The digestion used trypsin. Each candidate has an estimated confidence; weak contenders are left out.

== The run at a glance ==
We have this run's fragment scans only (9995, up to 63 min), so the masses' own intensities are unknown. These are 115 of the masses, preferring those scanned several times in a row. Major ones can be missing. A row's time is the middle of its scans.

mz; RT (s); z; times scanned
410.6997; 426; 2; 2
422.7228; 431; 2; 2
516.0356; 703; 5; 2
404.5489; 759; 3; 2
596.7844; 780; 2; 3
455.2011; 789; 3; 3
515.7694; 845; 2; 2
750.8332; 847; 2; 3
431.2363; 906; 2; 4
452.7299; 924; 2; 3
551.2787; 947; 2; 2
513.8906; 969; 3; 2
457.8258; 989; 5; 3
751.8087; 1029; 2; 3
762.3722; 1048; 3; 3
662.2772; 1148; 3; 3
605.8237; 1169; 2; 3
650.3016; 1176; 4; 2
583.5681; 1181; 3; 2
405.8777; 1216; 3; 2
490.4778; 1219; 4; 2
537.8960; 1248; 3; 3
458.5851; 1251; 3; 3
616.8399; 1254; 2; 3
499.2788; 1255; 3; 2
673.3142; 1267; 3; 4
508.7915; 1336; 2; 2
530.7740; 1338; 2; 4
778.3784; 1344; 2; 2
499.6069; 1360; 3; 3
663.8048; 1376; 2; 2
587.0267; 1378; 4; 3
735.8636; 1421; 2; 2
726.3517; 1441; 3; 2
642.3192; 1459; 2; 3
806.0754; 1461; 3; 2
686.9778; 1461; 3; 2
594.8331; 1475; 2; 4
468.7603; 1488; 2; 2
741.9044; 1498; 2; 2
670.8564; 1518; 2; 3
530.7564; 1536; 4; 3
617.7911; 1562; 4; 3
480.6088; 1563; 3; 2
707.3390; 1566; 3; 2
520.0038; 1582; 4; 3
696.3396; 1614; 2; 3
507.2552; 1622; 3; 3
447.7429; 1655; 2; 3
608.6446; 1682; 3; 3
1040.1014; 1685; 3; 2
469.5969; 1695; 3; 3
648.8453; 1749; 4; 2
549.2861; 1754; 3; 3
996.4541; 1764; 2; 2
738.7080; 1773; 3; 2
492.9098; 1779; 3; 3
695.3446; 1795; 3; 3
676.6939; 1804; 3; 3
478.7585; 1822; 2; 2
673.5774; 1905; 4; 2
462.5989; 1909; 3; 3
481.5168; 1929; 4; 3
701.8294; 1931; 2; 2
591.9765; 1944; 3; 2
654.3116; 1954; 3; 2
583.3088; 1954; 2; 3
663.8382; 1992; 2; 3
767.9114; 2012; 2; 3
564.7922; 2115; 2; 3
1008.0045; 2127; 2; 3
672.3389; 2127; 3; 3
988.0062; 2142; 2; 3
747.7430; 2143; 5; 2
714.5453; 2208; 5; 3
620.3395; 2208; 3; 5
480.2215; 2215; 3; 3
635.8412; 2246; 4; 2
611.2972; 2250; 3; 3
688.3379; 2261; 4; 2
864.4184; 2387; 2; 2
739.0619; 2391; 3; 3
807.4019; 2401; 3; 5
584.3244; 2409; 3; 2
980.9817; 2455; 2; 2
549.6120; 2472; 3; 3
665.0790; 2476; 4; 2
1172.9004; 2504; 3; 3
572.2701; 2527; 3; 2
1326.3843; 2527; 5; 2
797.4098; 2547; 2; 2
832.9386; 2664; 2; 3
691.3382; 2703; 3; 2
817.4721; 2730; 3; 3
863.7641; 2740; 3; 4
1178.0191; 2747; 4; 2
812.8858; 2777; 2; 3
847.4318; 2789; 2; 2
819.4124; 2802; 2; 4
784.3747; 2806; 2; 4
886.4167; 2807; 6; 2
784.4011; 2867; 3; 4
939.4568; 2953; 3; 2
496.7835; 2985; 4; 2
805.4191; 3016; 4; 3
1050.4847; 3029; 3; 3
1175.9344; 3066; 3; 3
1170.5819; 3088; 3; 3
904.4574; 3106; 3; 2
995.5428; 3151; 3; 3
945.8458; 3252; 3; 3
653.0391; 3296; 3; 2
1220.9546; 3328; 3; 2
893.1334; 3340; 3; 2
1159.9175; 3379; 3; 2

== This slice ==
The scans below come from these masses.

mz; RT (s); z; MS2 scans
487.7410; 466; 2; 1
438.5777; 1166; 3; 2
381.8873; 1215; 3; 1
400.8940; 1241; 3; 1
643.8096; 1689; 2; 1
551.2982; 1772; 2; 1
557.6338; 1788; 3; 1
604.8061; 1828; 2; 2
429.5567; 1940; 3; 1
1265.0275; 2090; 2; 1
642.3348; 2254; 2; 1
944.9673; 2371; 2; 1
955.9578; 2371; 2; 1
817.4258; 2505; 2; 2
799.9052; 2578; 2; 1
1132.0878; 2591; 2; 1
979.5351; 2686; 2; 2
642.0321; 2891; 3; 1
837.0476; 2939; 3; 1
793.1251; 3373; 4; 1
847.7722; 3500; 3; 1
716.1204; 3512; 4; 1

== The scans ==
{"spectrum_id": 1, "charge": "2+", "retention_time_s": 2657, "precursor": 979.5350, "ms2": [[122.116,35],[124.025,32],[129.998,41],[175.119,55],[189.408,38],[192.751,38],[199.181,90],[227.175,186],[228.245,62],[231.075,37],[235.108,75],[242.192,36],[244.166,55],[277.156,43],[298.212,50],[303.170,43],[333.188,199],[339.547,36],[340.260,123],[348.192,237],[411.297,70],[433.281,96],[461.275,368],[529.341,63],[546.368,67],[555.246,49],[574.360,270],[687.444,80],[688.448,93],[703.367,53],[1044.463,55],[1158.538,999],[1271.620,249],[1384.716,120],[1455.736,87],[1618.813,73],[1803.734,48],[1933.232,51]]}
Putative peptide: LLIYAILPD[Carbamidomethyl]GEVVGDSAR
P(correct): 0.40
Close rivals: LLIYAILPDGE[Carbamidomethyl]VVGDSAR - 0.30
Too few site-determining ions to place the modification firmly.
Assignments, assuming the first: 175.119: y1, 199.181: a2, 227.175: b2, 235.108: int(YA), 277.156: int(IY), 298.212: int(AIL), 333.188: y3, 340.260: b3, 348.192: int(IYA), 461.275: int(LIYA), 546.368: a5, 574.360: b5, 687.444: b6, 703.367: y7, 1044.463: y10-17, 1158.538: y11, 1271.620: y12, 1384.716: y13, 1455.736: y14, 1618.813: y15

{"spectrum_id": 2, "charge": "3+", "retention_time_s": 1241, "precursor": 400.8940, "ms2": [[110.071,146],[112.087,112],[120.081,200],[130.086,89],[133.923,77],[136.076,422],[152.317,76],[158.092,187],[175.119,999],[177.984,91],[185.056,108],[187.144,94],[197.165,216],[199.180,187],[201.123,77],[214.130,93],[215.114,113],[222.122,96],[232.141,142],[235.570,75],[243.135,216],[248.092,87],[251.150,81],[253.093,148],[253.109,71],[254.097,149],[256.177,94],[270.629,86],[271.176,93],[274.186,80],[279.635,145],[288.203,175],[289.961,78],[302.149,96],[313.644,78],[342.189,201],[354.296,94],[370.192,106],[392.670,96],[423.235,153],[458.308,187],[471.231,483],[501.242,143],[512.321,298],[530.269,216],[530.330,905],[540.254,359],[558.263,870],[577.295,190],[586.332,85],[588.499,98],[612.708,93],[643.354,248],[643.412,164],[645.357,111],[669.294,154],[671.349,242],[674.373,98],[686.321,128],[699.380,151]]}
Putative peptide: [Carbamidomethyl]-RQESLELIR
P(correct): 0.90
Assignments: 112.087: imm R-17, 158.092: y1-17, 175.119: y1, 201.123: int(SL), 214.130: b1, 243.135: int(LE), 270.629: b4-18(2+), 271.176: y2-17, 279.635: b4(2+), 288.203: y2, 342.189: b2, 471.231: b3, 512.321: y4-18, 530.269: a4, 530.330: y4, 540.254: b4-18, 558.263: b4, 643.354: a5, 643.412: y5, 671.349: b5

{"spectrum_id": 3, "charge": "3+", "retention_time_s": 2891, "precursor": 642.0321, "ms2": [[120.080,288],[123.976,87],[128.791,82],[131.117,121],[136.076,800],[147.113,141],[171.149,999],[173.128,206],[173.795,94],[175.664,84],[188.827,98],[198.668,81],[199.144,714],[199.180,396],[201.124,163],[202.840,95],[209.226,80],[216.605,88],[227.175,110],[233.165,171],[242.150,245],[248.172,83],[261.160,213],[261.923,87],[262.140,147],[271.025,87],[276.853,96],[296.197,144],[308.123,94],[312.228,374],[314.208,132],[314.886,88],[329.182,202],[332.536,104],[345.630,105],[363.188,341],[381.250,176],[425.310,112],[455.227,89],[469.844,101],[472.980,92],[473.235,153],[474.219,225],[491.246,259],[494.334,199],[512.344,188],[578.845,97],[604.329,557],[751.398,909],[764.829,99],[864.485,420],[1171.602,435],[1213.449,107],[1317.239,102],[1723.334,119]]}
Putative peptide: VVLISLQSGYLFIQTDK
P(correct): 0.99
Assignments: 120.080: imm F, 136.076: imm Y, 147.113: y1, 171.149: a2, 173.128: int(IS-28), 199.144: b2, 199.180: int(LI-28), 201.124: int(IS), 227.175: int(LI), 233.165: int(LF-28), 242.150: int(LQ), 261.160: int(LF), 262.140: y2, 296.197: int(LIS-18), 308.123: int(SGY), 312.228: b3, 314.208: int(LIS), 329.182: int(SLQ), 363.188: y3, 425.310: b4, 473.235: y4-18, 474.219: y4-17, 491.246: y4, 494.334: b5-18, 512.344: b5, 604.329: y5, 751.398: y6, 864.485: y7, 1171.602: y10

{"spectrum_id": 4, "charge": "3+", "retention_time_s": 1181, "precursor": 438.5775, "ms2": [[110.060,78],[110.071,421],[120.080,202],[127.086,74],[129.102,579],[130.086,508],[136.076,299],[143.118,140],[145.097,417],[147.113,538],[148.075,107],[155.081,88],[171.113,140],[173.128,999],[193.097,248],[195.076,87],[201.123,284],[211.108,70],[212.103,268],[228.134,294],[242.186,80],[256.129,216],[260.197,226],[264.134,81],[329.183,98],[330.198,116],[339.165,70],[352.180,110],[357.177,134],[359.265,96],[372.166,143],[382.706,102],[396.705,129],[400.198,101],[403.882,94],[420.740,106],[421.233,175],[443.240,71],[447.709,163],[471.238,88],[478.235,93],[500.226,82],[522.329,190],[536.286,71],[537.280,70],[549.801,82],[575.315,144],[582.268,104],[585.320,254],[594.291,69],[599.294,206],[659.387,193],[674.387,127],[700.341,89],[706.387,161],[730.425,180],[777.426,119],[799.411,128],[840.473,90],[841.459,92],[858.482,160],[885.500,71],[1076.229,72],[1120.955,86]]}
Putative peptide: [Delta:H(2)C(2)]-TQTVQAHYVLK
P(correct): 0.85
Assignments: 110.071: imm H, 129.102: y1-18, 130.086: y1-17, 136.076: imm Y, 147.113: y1, 173.128: int(TV-28), 201.123: int(TV), 228.134: a2, 242.186: y2-18, 256.129: b2, 260.197: y2, 329.183: a3, 330.198: y5(2+), 339.165: b3-18, 357.177: b3, 359.265: y3, 372.166: int(AHY), 396.705: b7(2+), 400.198: int(HYV), 421.233: y7-17(2+), 471.238: int(AHYV), 478.235: b8(2+), 500.226: int(QAHY), 522.329: y4, 585.320: y10-17(2+), 659.387: y5, 730.425: y6, 841.459: y7-17, 858.482: y7

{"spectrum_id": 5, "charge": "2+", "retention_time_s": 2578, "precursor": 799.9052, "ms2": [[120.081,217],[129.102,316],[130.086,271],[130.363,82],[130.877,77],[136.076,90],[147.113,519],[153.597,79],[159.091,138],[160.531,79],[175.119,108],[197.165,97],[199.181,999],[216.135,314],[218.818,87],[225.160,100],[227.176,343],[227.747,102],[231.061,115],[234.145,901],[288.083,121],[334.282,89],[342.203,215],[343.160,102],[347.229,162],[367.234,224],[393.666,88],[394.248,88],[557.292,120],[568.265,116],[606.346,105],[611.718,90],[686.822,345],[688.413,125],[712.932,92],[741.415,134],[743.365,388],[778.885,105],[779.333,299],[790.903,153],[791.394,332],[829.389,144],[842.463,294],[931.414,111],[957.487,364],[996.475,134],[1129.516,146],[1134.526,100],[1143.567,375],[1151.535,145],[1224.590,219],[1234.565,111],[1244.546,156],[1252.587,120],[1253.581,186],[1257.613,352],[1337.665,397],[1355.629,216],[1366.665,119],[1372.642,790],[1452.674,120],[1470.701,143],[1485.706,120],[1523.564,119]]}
Putative peptide: LLDNWDTLASTLSK with a sodium ion in place of a proton (+21.982 Da) (unlocalised)
P(correct): 0.90
Assignments: 129.102: y1-18, 130.086: y1-17, 147.113: y1, 159.091: imm W, 199.181: a2, 216.135: y2-18, 227.176: b2, 234.145: y2, 342.203: b3, 343.160: int(LDN), 347.229: y3, 606.346: y6, 686.822: y12(2+), 743.365: y13(2+), 779.333: b6, 790.903: p-18(2+), 791.394: p-17(2+), 957.487: y9, 1143.567: y10, 1151.535: b10, 1224.590: a11, 1234.565: b11-18, 1252.587: b11, 1257.613: y11, 1372.642: y12

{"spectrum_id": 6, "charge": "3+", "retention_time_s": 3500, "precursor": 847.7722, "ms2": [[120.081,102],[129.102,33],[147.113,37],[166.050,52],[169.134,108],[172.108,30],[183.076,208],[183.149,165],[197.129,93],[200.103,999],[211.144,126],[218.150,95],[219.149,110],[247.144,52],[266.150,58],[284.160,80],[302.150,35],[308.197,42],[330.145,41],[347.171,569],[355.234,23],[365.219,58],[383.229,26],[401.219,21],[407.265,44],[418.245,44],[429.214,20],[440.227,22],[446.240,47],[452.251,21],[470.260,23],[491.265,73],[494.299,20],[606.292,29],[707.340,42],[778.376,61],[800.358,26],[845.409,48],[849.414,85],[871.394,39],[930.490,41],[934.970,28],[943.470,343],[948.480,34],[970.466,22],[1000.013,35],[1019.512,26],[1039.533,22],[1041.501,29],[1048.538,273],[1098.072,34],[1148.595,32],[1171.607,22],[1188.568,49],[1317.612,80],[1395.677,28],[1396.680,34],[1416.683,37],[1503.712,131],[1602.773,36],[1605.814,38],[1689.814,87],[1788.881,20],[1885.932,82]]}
Putative peptide: AQFVPLPVSVSVEFAVAATDC[Carbamidomethyl]IAK, carrying a sodium ion in place of a proton (+21.982 Da) at an undetermined site
P(correct): 0.90
Assignments: 120.081: imm F, 129.102: y1-18, 147.113: y1, 169.134: int(VP-28), 172.108: a2, 183.076: b2-17, 183.149: int(PL-28), 197.129: int(VP), 200.103: b2, 211.144: int(PL), 218.150: y2, 219.149: int(FV-28), 247.144: int(FV), 266.150: int(PVS-18), 284.160: int(PVS), 308.197: int(PLP), 330.145: b3-17, 347.171: b3, 383.229: int(PVSV), 407.265: int(VPLP), 418.245: a4, 429.214: b4-17, 446.240: b4, 470.260: int(PVSVS), 491.265: y4, 494.299: int(PLPVS), 606.292: y5, 707.340: y6, 778.376: y7, 845.409: y16(2+), 849.414: y8, 943.470: y18(2+), 948.480: y9, 1000.013: y19(2+), 1019.512: y10, 1039.533: y20-18(2+), 1048.538: y20(2+), 1098.072: y21(2+), 1171.607: y22(2+), 1317.612: y12, 1416.683: y13, 1503.712: y14, 1602.773: y15, 1689.814: y16, 1788.881: y17, 1885.932: y18

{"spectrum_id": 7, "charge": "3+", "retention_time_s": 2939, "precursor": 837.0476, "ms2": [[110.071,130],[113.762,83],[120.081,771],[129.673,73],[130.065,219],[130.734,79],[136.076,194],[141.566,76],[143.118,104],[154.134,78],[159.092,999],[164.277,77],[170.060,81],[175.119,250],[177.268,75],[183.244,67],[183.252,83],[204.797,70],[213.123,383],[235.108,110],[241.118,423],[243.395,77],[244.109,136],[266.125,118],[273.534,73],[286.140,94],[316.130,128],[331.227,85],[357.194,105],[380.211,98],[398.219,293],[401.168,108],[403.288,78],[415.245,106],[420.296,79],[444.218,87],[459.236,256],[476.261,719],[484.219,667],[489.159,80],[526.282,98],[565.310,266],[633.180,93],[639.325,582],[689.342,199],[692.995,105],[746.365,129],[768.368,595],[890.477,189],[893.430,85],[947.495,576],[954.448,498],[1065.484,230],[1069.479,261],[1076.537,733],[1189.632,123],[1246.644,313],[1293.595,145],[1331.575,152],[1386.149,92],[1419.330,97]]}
Putative peptide: FLHQYGFDGLDFDWEYPGFR
P(correct): 0.99
Assignments: 110.071: imm H, 120.081: imm F, 136.076: imm Y, 159.092: imm W, 175.119: y1, 266.125: int(HQ), 286.140: int(DGL), 316.130: int(WE), 380.211: b3-18, 398.219: b3, 401.168: int(DGLD), 459.236: y4-17, 476.261: y4, 526.282: b4, 639.325: y5, 689.342: b5, 746.365: b6, 768.368: y6, 893.430: b7, 954.448: y7, 1065.484: b9, 1069.479: y8, 1293.595: b11, 1331.575: y10

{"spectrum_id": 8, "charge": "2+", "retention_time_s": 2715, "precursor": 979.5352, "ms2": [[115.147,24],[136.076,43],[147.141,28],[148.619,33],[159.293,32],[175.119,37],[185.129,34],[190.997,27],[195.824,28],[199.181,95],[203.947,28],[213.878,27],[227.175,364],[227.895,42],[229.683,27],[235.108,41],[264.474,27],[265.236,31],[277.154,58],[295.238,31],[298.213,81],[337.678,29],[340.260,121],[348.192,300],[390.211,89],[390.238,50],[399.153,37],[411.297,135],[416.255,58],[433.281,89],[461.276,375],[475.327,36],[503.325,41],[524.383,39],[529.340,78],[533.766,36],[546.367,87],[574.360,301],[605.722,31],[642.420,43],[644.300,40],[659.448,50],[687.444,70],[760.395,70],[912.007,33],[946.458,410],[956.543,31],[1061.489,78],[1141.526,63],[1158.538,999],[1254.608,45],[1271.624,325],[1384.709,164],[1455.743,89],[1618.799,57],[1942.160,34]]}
Putative peptide: LLIYAILPDGEVVGD[Carbamidomethyl]SAR
P(correct): 0.30
Assignments: 136.076: imm Y, 175.119: y1, 185.129: int(AI), 199.181: a2, 227.175: b2, 235.108: int(YA), 277.154: int(IY), 298.213: int(AIL), 340.260: b3, 348.192: int(IYA), 390.238: int(LIY), 399.153: int(PDGE), 461.276: int(LIYA), 475.327: a4, 503.325: b4, 546.367: a5, 574.360: b5, 644.300: y6-17, 659.448: a6, 687.444: b6, 760.395: y7, 946.458: y9, 1061.489: y10, 1158.538: y11, 1271.624: y12, 1384.709: y13, 1455.743: y14, 1618.799: y15

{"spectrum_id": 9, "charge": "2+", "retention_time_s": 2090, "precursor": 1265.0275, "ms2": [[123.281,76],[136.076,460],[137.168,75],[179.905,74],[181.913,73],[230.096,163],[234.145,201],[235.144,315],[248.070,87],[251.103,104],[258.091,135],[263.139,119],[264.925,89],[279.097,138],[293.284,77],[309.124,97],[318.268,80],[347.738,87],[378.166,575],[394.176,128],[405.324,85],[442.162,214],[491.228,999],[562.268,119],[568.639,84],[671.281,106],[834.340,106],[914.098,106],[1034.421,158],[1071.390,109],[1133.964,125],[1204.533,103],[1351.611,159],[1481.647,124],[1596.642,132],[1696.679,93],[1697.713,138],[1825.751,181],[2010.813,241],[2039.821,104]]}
Putative peptide: no reliable match

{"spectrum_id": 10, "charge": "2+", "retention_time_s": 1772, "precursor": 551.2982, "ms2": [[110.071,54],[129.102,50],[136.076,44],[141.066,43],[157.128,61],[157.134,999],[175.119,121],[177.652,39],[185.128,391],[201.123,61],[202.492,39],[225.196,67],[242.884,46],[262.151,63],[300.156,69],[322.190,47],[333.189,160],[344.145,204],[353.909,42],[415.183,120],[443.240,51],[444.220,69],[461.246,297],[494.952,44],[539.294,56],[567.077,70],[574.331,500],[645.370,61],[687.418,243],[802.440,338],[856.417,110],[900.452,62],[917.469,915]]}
Putative peptide: ALDDLLQASR
P(correct): 0.99
Assignments: 157.134: a2, 175.119: y1, 185.128: b2, 262.151: y2, 300.156: b3, 333.189: y3, 344.145: int(LDD), 415.183: b4, 443.240: y4-18, 444.220: y4-17, 461.246: y4, 574.331: y5, 687.418: y6, 802.440: y7, 917.469: y8

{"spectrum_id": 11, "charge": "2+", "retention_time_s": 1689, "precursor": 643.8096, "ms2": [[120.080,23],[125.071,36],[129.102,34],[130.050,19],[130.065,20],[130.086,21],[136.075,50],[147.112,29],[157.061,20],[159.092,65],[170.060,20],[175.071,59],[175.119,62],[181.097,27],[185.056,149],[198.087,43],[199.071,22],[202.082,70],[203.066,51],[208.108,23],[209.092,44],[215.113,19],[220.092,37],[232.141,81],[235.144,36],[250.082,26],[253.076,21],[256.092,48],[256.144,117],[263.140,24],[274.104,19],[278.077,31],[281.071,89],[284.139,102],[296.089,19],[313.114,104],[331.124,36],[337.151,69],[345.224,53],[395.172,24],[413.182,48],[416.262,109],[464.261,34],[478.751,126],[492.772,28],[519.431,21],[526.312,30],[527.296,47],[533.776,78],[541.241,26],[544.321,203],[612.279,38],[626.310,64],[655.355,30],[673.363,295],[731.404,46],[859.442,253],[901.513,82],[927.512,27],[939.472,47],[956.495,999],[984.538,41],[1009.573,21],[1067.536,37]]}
Putative peptide: DSQPWEQALGR
P(correct): 0.99
Assignments: 159.092: imm W, 175.071: a2, 175.119: y1, 185.056: b2-18, 203.066: b2, 215.113: y2-17, 232.141: y2, 256.144: int(PW-28), 284.139: int(PW), 313.114: b3-18, 331.124: b3, 345.224: y3, 395.172: int(PWE-18), 413.182: int(PWE), 416.262: y4, 478.751: y8(2+), 527.296: y5-17, 533.776: y9-18(2+), 541.241: int(QPWE), 544.321: y5, 612.279: int(PWEQA), 655.355: y6-18, 673.363: y6, 859.442: y7, 939.472: y8-17, 956.495: y8, 1067.536: y9-17

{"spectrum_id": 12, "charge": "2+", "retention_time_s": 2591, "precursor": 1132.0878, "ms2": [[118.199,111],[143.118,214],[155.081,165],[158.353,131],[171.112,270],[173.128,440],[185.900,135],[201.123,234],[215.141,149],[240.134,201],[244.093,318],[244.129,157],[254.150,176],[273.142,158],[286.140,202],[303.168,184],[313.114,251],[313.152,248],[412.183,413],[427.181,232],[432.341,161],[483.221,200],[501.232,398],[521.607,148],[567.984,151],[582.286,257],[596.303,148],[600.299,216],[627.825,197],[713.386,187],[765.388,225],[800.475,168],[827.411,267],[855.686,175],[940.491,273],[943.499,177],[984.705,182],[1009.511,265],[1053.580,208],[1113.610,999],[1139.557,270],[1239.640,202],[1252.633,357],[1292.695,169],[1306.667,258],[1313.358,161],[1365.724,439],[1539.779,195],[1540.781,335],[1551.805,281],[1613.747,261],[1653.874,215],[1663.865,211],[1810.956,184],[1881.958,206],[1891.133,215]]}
Putative peptide: AVDQSVLLMRPEAELSAATVY
P(correct): 0.99
Assignments: 143.118: a2, 171.112: b2, 244.129: int(AAT), 286.140: b3, 427.181: int(PEAE), 483.221: b5-18, 501.232: b5, 582.286: b6-18, 600.299: b6, 713.386: b7, 940.491: b9-17, 1113.610: b10, 1306.667: y12, 1539.779: b14, 1540.781: b14 M+1, 1663.865: y15, 1810.956: b17, 1881.958: b18

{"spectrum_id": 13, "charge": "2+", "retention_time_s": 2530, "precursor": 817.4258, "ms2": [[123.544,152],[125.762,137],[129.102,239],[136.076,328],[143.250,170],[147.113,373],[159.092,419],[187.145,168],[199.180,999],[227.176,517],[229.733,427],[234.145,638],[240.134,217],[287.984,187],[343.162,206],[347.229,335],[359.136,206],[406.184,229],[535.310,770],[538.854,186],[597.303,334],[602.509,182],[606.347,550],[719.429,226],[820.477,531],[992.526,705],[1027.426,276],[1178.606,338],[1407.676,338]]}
Against scan 5, this peptide measures about 35.04 Da heavier. Shared peaks include that scan's b2, y1, y2, y3 and y6. Shifted by that mass: scan 5's y9 to 992.526, y10 to 1178.606, y12 to 1407.676.
Putative peptide: LLDNWD[Carbamidomethyl]TLASTLSK
P(correct): 0.90
Assignments: 129.102: y1-18, 147.113: y1, 159.092: imm W, 199.180: a2, 227.176: b2, 234.145: y2, 343.162: int(LDN), 347.229: y3, 359.136: int(WD[Carbamidomethyl]), 535.310: y5, 606.347: y6, 719.429: y7, 820.477: y8, 992.526: y9, 1178.606: y10, 1407.676: y12

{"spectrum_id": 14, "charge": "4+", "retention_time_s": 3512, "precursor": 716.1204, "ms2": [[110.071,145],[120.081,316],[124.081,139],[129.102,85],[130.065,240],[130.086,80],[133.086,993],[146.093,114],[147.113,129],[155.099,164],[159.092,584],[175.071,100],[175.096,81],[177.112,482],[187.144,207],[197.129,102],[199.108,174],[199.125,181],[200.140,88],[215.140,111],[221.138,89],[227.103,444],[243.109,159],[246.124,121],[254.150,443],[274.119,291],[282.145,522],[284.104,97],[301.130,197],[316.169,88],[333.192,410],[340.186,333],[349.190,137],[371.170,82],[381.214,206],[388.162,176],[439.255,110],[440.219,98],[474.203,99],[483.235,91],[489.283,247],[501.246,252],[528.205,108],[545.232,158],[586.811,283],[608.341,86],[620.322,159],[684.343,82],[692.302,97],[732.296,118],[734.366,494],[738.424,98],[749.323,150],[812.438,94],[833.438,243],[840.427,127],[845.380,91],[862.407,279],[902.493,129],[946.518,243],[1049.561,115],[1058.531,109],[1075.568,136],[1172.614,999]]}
Putative peptide: SSQNQFGILTLSWNIPELVNMGVWK
P(correct): 0.99
Assignments: 120.081: imm F, 129.102: y1-18, 130.086: y1-17, 147.113: y1, 159.092: imm W, 175.071: b2, 187.144: int(LT-28), 197.129: int(LT-18), 199.108: int(PE-28), 215.140: int(LT), 227.103: int(PE), 243.109: int(QN), 246.124: int(SW-28), 274.119: int(SW), 301.130: int(WN), 316.169: y2-17, 333.192: y2, 340.186: int(IPE), 371.170: int(QNQ), 388.162: int(SWN), 439.255: int(PELV), 489.283: y4, 501.246: int(LSWN), 528.205: b5-17, 545.232: b5, 586.811: y10(2+), 620.322: y5, 684.343: int(PELVNM), 692.302: b6, 732.296: b7-17, 734.366: y6, 749.323: b7, 833.438: y7, 845.380: b8-17, 862.407: b8, 946.518: y8, 1058.531: b10-18, 1075.568: y9, 1172.614: y10

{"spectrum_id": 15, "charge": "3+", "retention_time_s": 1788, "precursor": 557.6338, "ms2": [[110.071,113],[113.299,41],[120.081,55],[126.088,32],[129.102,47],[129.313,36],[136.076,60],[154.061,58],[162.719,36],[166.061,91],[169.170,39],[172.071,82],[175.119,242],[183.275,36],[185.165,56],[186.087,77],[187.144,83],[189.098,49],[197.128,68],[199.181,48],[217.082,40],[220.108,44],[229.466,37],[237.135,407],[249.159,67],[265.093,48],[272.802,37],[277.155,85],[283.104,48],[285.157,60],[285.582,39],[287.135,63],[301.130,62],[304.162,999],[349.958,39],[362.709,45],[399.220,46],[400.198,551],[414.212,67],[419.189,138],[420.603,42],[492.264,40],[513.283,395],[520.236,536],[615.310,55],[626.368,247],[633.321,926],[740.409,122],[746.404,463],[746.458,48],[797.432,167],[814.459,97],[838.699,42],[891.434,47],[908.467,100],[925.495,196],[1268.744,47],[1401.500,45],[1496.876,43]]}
Putative peptide: VHYILNGQILTDER
P(correct): 0.99
Assignments: 110.071: imm H, 136.076: imm Y, 172.071: int(NG), 175.119: y1, 186.087: int(GQ), 217.082: int(TD), 237.135: b2, 249.159: int(YI-28), 277.155: int(YI), 285.157: int(LNG), 287.135: y2-17, 301.130: int(HY), 304.162: y2, 399.220: b7(2+), 400.198: b3, 414.212: int(HYI), 419.189: y3, 513.283: b4, 520.236: y4, 615.310: y5-18, 626.368: b5, 633.321: y5, 740.409: b6, 746.404: y6, 797.432: b7, 908.467: b8-17, 925.495: b8

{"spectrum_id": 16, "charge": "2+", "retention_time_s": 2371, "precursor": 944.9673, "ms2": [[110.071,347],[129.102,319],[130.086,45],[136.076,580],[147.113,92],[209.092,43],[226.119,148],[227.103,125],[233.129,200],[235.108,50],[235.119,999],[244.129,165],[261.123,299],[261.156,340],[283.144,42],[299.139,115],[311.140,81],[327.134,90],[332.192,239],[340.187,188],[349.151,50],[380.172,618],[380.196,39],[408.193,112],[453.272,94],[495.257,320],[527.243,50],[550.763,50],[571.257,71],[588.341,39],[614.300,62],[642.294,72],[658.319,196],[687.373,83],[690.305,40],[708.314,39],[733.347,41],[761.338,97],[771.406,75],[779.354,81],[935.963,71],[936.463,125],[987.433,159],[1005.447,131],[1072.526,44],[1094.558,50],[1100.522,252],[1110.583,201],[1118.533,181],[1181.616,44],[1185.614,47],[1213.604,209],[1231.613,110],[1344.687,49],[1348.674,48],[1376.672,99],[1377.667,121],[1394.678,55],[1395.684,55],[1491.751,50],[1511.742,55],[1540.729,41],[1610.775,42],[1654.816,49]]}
Putative peptide: HPYFYAPELLYYANK
P(correct): 0.99
Assignments: 110.071: imm H, 129.102: y1-18, 130.086: y1-17, 136.076: imm Y, 147.113: y1, 209.092: int(PE-18), 227.103: int(PE), 233.129: int(PY-28), 235.108: int(YA), 235.119: b2, 244.129: y2-17, 261.123: int(PY), 261.156: y2, 283.144: int(YF-28), 299.139: int(YY-28), 311.140: int(YF), 327.134: int(YY), 332.192: y3, 340.187: int(PEL), 349.151: int(YAN), 380.172: b3-18, 408.193: int(PYF), 453.272: int(PELL), 495.257: y4, 527.243: b4-18, 550.763: b9-18(2+), 571.257: int(PYFY), 642.294: int(PYFYA), 658.319: y5, 690.305: b5-18, 708.314: b5, 761.338: b6-18, 771.406: y6, 779.354: b6, 935.963: p-18(2+), 936.463: p-17(2+), 987.433: b8-18, 1005.447: b8, 1100.522: b9-18, 1110.583: y9, 1118.533: b9, 1181.616: y10, 1213.604: b10-18, 1231.613: b10, 1344.687: y11, 1376.672: b11-18, 1377.667: b11-18 M+1, 1394.678: b11, 1395.684: b11 M+1, 1491.751: y12, 1610.775: b13-18, 1654.816: y13

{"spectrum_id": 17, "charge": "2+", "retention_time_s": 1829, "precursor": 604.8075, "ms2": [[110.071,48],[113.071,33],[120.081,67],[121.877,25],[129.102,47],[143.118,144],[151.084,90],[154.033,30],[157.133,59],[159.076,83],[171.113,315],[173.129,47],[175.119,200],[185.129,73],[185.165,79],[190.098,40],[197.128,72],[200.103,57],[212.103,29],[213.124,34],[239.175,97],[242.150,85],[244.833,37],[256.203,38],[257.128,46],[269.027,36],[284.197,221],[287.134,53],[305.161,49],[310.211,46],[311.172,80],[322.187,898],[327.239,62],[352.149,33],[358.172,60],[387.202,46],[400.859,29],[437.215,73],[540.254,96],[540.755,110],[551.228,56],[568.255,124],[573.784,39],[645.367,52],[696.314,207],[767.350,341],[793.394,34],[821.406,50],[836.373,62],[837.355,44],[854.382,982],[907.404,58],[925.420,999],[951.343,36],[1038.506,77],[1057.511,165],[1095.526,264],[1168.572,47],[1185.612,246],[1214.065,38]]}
Putative peptide: LGIASAQMDFR
P(correct): 0.99
Assignments: 120.081: imm F, 143.118: a2, 157.133: int(IA-28), 159.076: int(AS), 171.113: b2, 175.119: y1, 185.129: int(IA), 200.103: int(AQ), 242.150: int(GIA), 256.203: a3, 284.197: b3, 287.134: int(SAQ), 305.161: y2-17, 322.187: y2, 358.172: int(ASAQ), 437.215: y3, 551.228: y4-17, 568.255: y4, 696.314: y5, 767.350: y6, 836.373: y7-18, 837.355: y7-17, 854.382: y7, 907.404: y8-18, 925.420: y8, 1038.506: y9, 1095.526: y10

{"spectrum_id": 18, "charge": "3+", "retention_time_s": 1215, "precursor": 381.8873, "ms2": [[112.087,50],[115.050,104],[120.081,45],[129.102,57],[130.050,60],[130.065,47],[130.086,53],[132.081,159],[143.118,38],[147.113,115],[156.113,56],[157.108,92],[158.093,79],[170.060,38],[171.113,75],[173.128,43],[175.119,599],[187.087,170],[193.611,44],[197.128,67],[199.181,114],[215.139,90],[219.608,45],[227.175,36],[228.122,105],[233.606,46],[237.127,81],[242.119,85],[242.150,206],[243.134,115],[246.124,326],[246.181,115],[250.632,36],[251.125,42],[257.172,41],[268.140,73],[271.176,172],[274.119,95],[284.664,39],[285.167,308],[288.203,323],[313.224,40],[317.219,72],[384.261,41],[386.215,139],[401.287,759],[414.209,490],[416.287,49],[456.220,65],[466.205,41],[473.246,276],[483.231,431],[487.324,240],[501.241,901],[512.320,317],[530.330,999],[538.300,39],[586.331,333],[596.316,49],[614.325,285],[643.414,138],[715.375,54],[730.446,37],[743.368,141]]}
Relative to scan 2, the neutral mass is about 57.02 Da lighter. The peaks in common include that scan's y1, y2, y4 and y5. Shifted by that mass, divided by the ion's charge: scan 2's b2 to 285.167, b3 to 414.209, b4 to 501.241, b4(2+) to 251.125, b5 to 614.325.
Putative peptide: RQESLELIR
P(correct): 0.99
Assignments: 112.087: imm R-17, 157.108: y1-18, 158.093: y1-17, 175.119: y1, 199.181: int(LI-28), 215.139: int(LE-28), 227.175: int(LI), 242.119: b4-18(2+), 243.134: int(LE), 251.125: b4(2+), 257.172: a2, 268.140: b2-17, 271.176: y2-17, 285.167: b2, 288.203: y2, 384.261: y3-17, 386.215: a3, 401.287: y3, 414.209: b3, 473.246: a4, 483.231: b4-18, 501.241: b4, 512.320: y4-18, 530.330: y4, 586.331: a5, 596.316: b5-18, 614.325: b5, 643.414: y5, 715.375: a6, 730.446: y6, 743.368: b6

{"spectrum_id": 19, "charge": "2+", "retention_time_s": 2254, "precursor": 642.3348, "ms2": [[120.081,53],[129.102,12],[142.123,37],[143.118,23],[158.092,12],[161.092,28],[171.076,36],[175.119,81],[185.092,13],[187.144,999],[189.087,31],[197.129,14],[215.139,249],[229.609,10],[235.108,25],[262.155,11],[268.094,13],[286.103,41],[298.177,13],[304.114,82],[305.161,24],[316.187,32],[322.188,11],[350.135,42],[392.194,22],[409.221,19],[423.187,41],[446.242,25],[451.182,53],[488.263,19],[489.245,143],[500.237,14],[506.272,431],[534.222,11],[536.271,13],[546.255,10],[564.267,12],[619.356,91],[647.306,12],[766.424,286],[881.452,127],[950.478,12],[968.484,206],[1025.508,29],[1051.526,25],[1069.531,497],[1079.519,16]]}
Putative peptide: TITSDFIPSFR
P(correct): 0.99
Assignments: 120.081: imm F, 158.092: y1-17, 161.092: int(TS-28), 171.076: int(TS-18), 175.119: y1, 185.092: int(PS), 187.144: a2, 189.087: int(TS), 197.129: b2-18, 215.139: b2, 235.108: int(SF), 286.103: int(TSD-18), 298.177: b3-18, 304.114: int(TSD), 305.161: y2-17, 316.187: b3, 322.188: y2, 350.135: int(SDF), 392.194: y3-17, 409.221: y3, 451.182: int(TSDF), 488.263: y4-18, 489.245: y4-17, 500.237: b5-18, 506.272: y4, 619.356: y5, 647.306: b6-18, 766.424: y6, 881.452: y7, 950.478: y8-18, 968.484: y8, 1051.526: y9-18, 1069.531: y9

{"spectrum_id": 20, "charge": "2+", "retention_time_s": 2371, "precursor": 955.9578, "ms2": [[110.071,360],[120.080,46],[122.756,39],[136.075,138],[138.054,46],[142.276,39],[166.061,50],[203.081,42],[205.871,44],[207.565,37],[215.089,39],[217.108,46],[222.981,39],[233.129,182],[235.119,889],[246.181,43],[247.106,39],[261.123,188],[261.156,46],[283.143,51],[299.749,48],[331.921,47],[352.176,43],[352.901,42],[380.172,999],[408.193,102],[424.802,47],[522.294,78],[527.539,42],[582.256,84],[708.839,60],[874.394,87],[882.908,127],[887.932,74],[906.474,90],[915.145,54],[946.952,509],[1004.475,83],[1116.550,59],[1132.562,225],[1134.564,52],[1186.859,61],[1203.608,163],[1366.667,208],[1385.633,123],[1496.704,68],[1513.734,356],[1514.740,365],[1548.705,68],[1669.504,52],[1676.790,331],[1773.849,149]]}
Relative to scan 16, this peptide measures about 21.98 Da heavier. Shared peaks include scan 16's b2 and y2. Shifted by that mass: that scan's y9 to 1132.562, y10 to 1203.608, y11 to 1366.667, y12 to 1513.734, y13 to 1676.790.
Putative peptide: HPYFYAPELLYYANK plus a sodium ion in place of a proton (+21.982 Da), site not determined
P(correct): 0.90
Assignments: 110.071: imm H, 120.080: imm F, 136.075: imm Y, 217.108: b2-18, 233.129: int(PY-28), 235.119: b2, 261.123: int(PY), 261.156: y2, 380.172: b3-18, 408.193: int(PYF), 708.839: b11(2+), 874.394: b14-17(2+), 882.908: b14(2+), 946.952: p-18(2+), 1132.562: y9, 1203.608: y10, 1366.667: y11, 1496.704: y12-17, 1513.734: y12, 1514.740: y12 M+1, 1676.790: y13, 1773.849: y14

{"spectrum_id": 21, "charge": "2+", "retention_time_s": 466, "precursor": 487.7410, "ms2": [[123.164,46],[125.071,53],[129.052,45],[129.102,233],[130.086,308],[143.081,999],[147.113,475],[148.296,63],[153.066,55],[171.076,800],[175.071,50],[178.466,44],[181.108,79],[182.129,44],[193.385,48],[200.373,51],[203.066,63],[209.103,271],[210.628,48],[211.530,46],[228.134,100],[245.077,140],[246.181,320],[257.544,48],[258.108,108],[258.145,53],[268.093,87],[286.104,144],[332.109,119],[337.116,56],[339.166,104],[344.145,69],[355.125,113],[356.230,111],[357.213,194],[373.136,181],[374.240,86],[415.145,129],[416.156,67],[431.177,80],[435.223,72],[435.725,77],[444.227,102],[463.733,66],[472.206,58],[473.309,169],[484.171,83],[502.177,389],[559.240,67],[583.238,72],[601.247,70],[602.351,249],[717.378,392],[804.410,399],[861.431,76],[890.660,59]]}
Putative peptide: [Delta:H(2)C(2)]-SGSDEVQVK
P(correct): 0.90
Assignments: 129.102: y1-18, 130.086: y1-17, 143.081: a2, 147.113: y1, 153.066: b2-18, 171.076: b2, 175.071: int(SD-28), 203.066: int(SD), 228.134: int(VQ), 245.077: int(DE), 246.181: y2, 258.108: b3, 332.109: int(SDE), 344.145: int(DEV), 355.125: b4-18, 356.230: y3-18, 357.213: y3-17, 373.136: b4, 374.240: y3, 431.177: int(SDEV), 472.206: int(DEVQ), 473.309: y4, 484.171: b5-18, 502.177: b5, 583.238: b6-18, 601.247: b6, 602.351: y5, 717.378: y6, 804.410: y7, 861.431: y8

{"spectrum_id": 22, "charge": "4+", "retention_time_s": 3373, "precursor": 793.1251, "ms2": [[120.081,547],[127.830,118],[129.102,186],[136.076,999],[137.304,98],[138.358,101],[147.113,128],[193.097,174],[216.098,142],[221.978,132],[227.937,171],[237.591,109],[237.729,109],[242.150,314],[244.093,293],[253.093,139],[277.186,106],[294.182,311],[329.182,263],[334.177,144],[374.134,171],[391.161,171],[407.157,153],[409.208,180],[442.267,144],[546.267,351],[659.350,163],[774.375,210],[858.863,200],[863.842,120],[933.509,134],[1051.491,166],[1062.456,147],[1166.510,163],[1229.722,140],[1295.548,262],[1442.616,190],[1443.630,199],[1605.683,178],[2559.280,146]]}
Putative peptide: LSQLQTYVIQFDQYFEDNYDLHDFK
P(correct): 0.99
Assignments: 120.081: imm F, 129.102: y1-18, 136.076: imm Y, 147.113: y1, 216.098: int(SQ), 242.150: int(QL), 244.093: int(DQ), 253.093: int(HD), 294.182: y2, 329.182: b3, 391.161: int(QFD), 407.157: int(DQY), 409.208: y3, 442.267: b4, 546.267: y4, 659.350: y5, 774.375: y6, 858.863: y13-17(2+), 933.509: b8, 1051.491: y8, 1062.456: y16(2+), 1166.510: y9, 1295.548: y10, 1442.616: y11, 1443.630: y11 M+1, 1605.683: y12

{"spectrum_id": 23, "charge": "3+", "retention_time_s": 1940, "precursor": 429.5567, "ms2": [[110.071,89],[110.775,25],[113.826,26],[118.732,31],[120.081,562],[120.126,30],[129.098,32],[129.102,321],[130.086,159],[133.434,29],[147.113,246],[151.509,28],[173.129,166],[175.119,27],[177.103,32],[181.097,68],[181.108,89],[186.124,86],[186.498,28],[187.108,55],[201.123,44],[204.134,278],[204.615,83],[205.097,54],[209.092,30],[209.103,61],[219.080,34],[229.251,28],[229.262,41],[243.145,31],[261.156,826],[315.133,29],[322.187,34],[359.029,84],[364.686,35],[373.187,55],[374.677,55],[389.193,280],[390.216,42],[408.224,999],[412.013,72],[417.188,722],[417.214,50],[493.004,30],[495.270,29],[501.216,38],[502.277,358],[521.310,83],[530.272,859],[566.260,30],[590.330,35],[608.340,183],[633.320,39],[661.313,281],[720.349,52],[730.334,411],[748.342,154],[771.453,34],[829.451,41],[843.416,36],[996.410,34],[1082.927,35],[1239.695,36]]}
Putative peptide: EPAHLMSLFGGK
P(correct): 0.99
Assignments: 110.071: imm H, 120.081: imm F, 129.102: y1-18, 130.086: y1-17, 147.113: y1, 173.129: int(SL-28), 177.103: int(FG-28), 181.108: int(AH-28), 186.124: y2-18, 187.108: y2-17, 201.123: int(SL), 204.134: y2, 204.615: y4(2+), 205.097: int(FG), 209.092: b2-18, 209.103: int(AH), 219.080: int(MS), 243.145: y3-18, 261.156: y3, 322.187: int(AHL), 374.677: b7-18(2+), 390.216: y4-18, 408.224: y4, 417.188: b4-18, 495.270: y9(2+), 521.310: y5, 530.272: b5-18, 590.330: y6-18, 608.340: y6, 661.313: b6-18, 748.342: b7-18

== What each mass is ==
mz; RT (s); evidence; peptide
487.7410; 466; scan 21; [Delta:H(2)C(2)]-SGSDEVQVK
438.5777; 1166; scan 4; [Delta:H(2)C(2)]-TQTVQAHYVLK
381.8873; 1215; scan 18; RQESLELIR
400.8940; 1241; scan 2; [Carbamidomethyl]-RQESLELIR
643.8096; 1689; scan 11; DSQPWEQALGR
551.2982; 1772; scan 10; ALDDLLQASR
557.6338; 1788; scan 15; VHYILNGQILTDER
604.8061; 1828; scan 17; LGIASAQMDFR
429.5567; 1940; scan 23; EPAHLMSLFGGK
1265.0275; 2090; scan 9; unlabelled
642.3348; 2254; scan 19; TITSDFIPSFR
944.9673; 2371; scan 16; HPYFYAPELLYYANK
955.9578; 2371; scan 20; HPYFYAPELLYYANK with a sodium ion in place of a proton (+21.982 Da) (unlocalised)
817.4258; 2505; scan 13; LLDNWD[Carbamidomethyl]TLASTLSK
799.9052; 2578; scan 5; LLDNWDTLASTLSK and a sodium ion in place of a proton (+21.982 Da), position not fixed by the fragments
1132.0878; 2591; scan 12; AVDQSVLLMRPEAELSAATVY
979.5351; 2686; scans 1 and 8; LLIYAILPD[Carbamidomethyl]GEVVGDSAR (only a guess)
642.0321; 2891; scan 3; VVLISLQSGYLFIQTDK
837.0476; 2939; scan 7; FLHQYGFDGLDFDWEYPGFR
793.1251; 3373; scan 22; LSQLQTYVIQFDQYFEDNYDLHDFK
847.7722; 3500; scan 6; AQFVPLPVSVSVEFAVAATDC[Carbamidomethyl]IAK plus a sodium ion in place of a proton (+21.982 Da), site not determined
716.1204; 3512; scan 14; SSQNQFGILTLSWNIPELVNMGVWK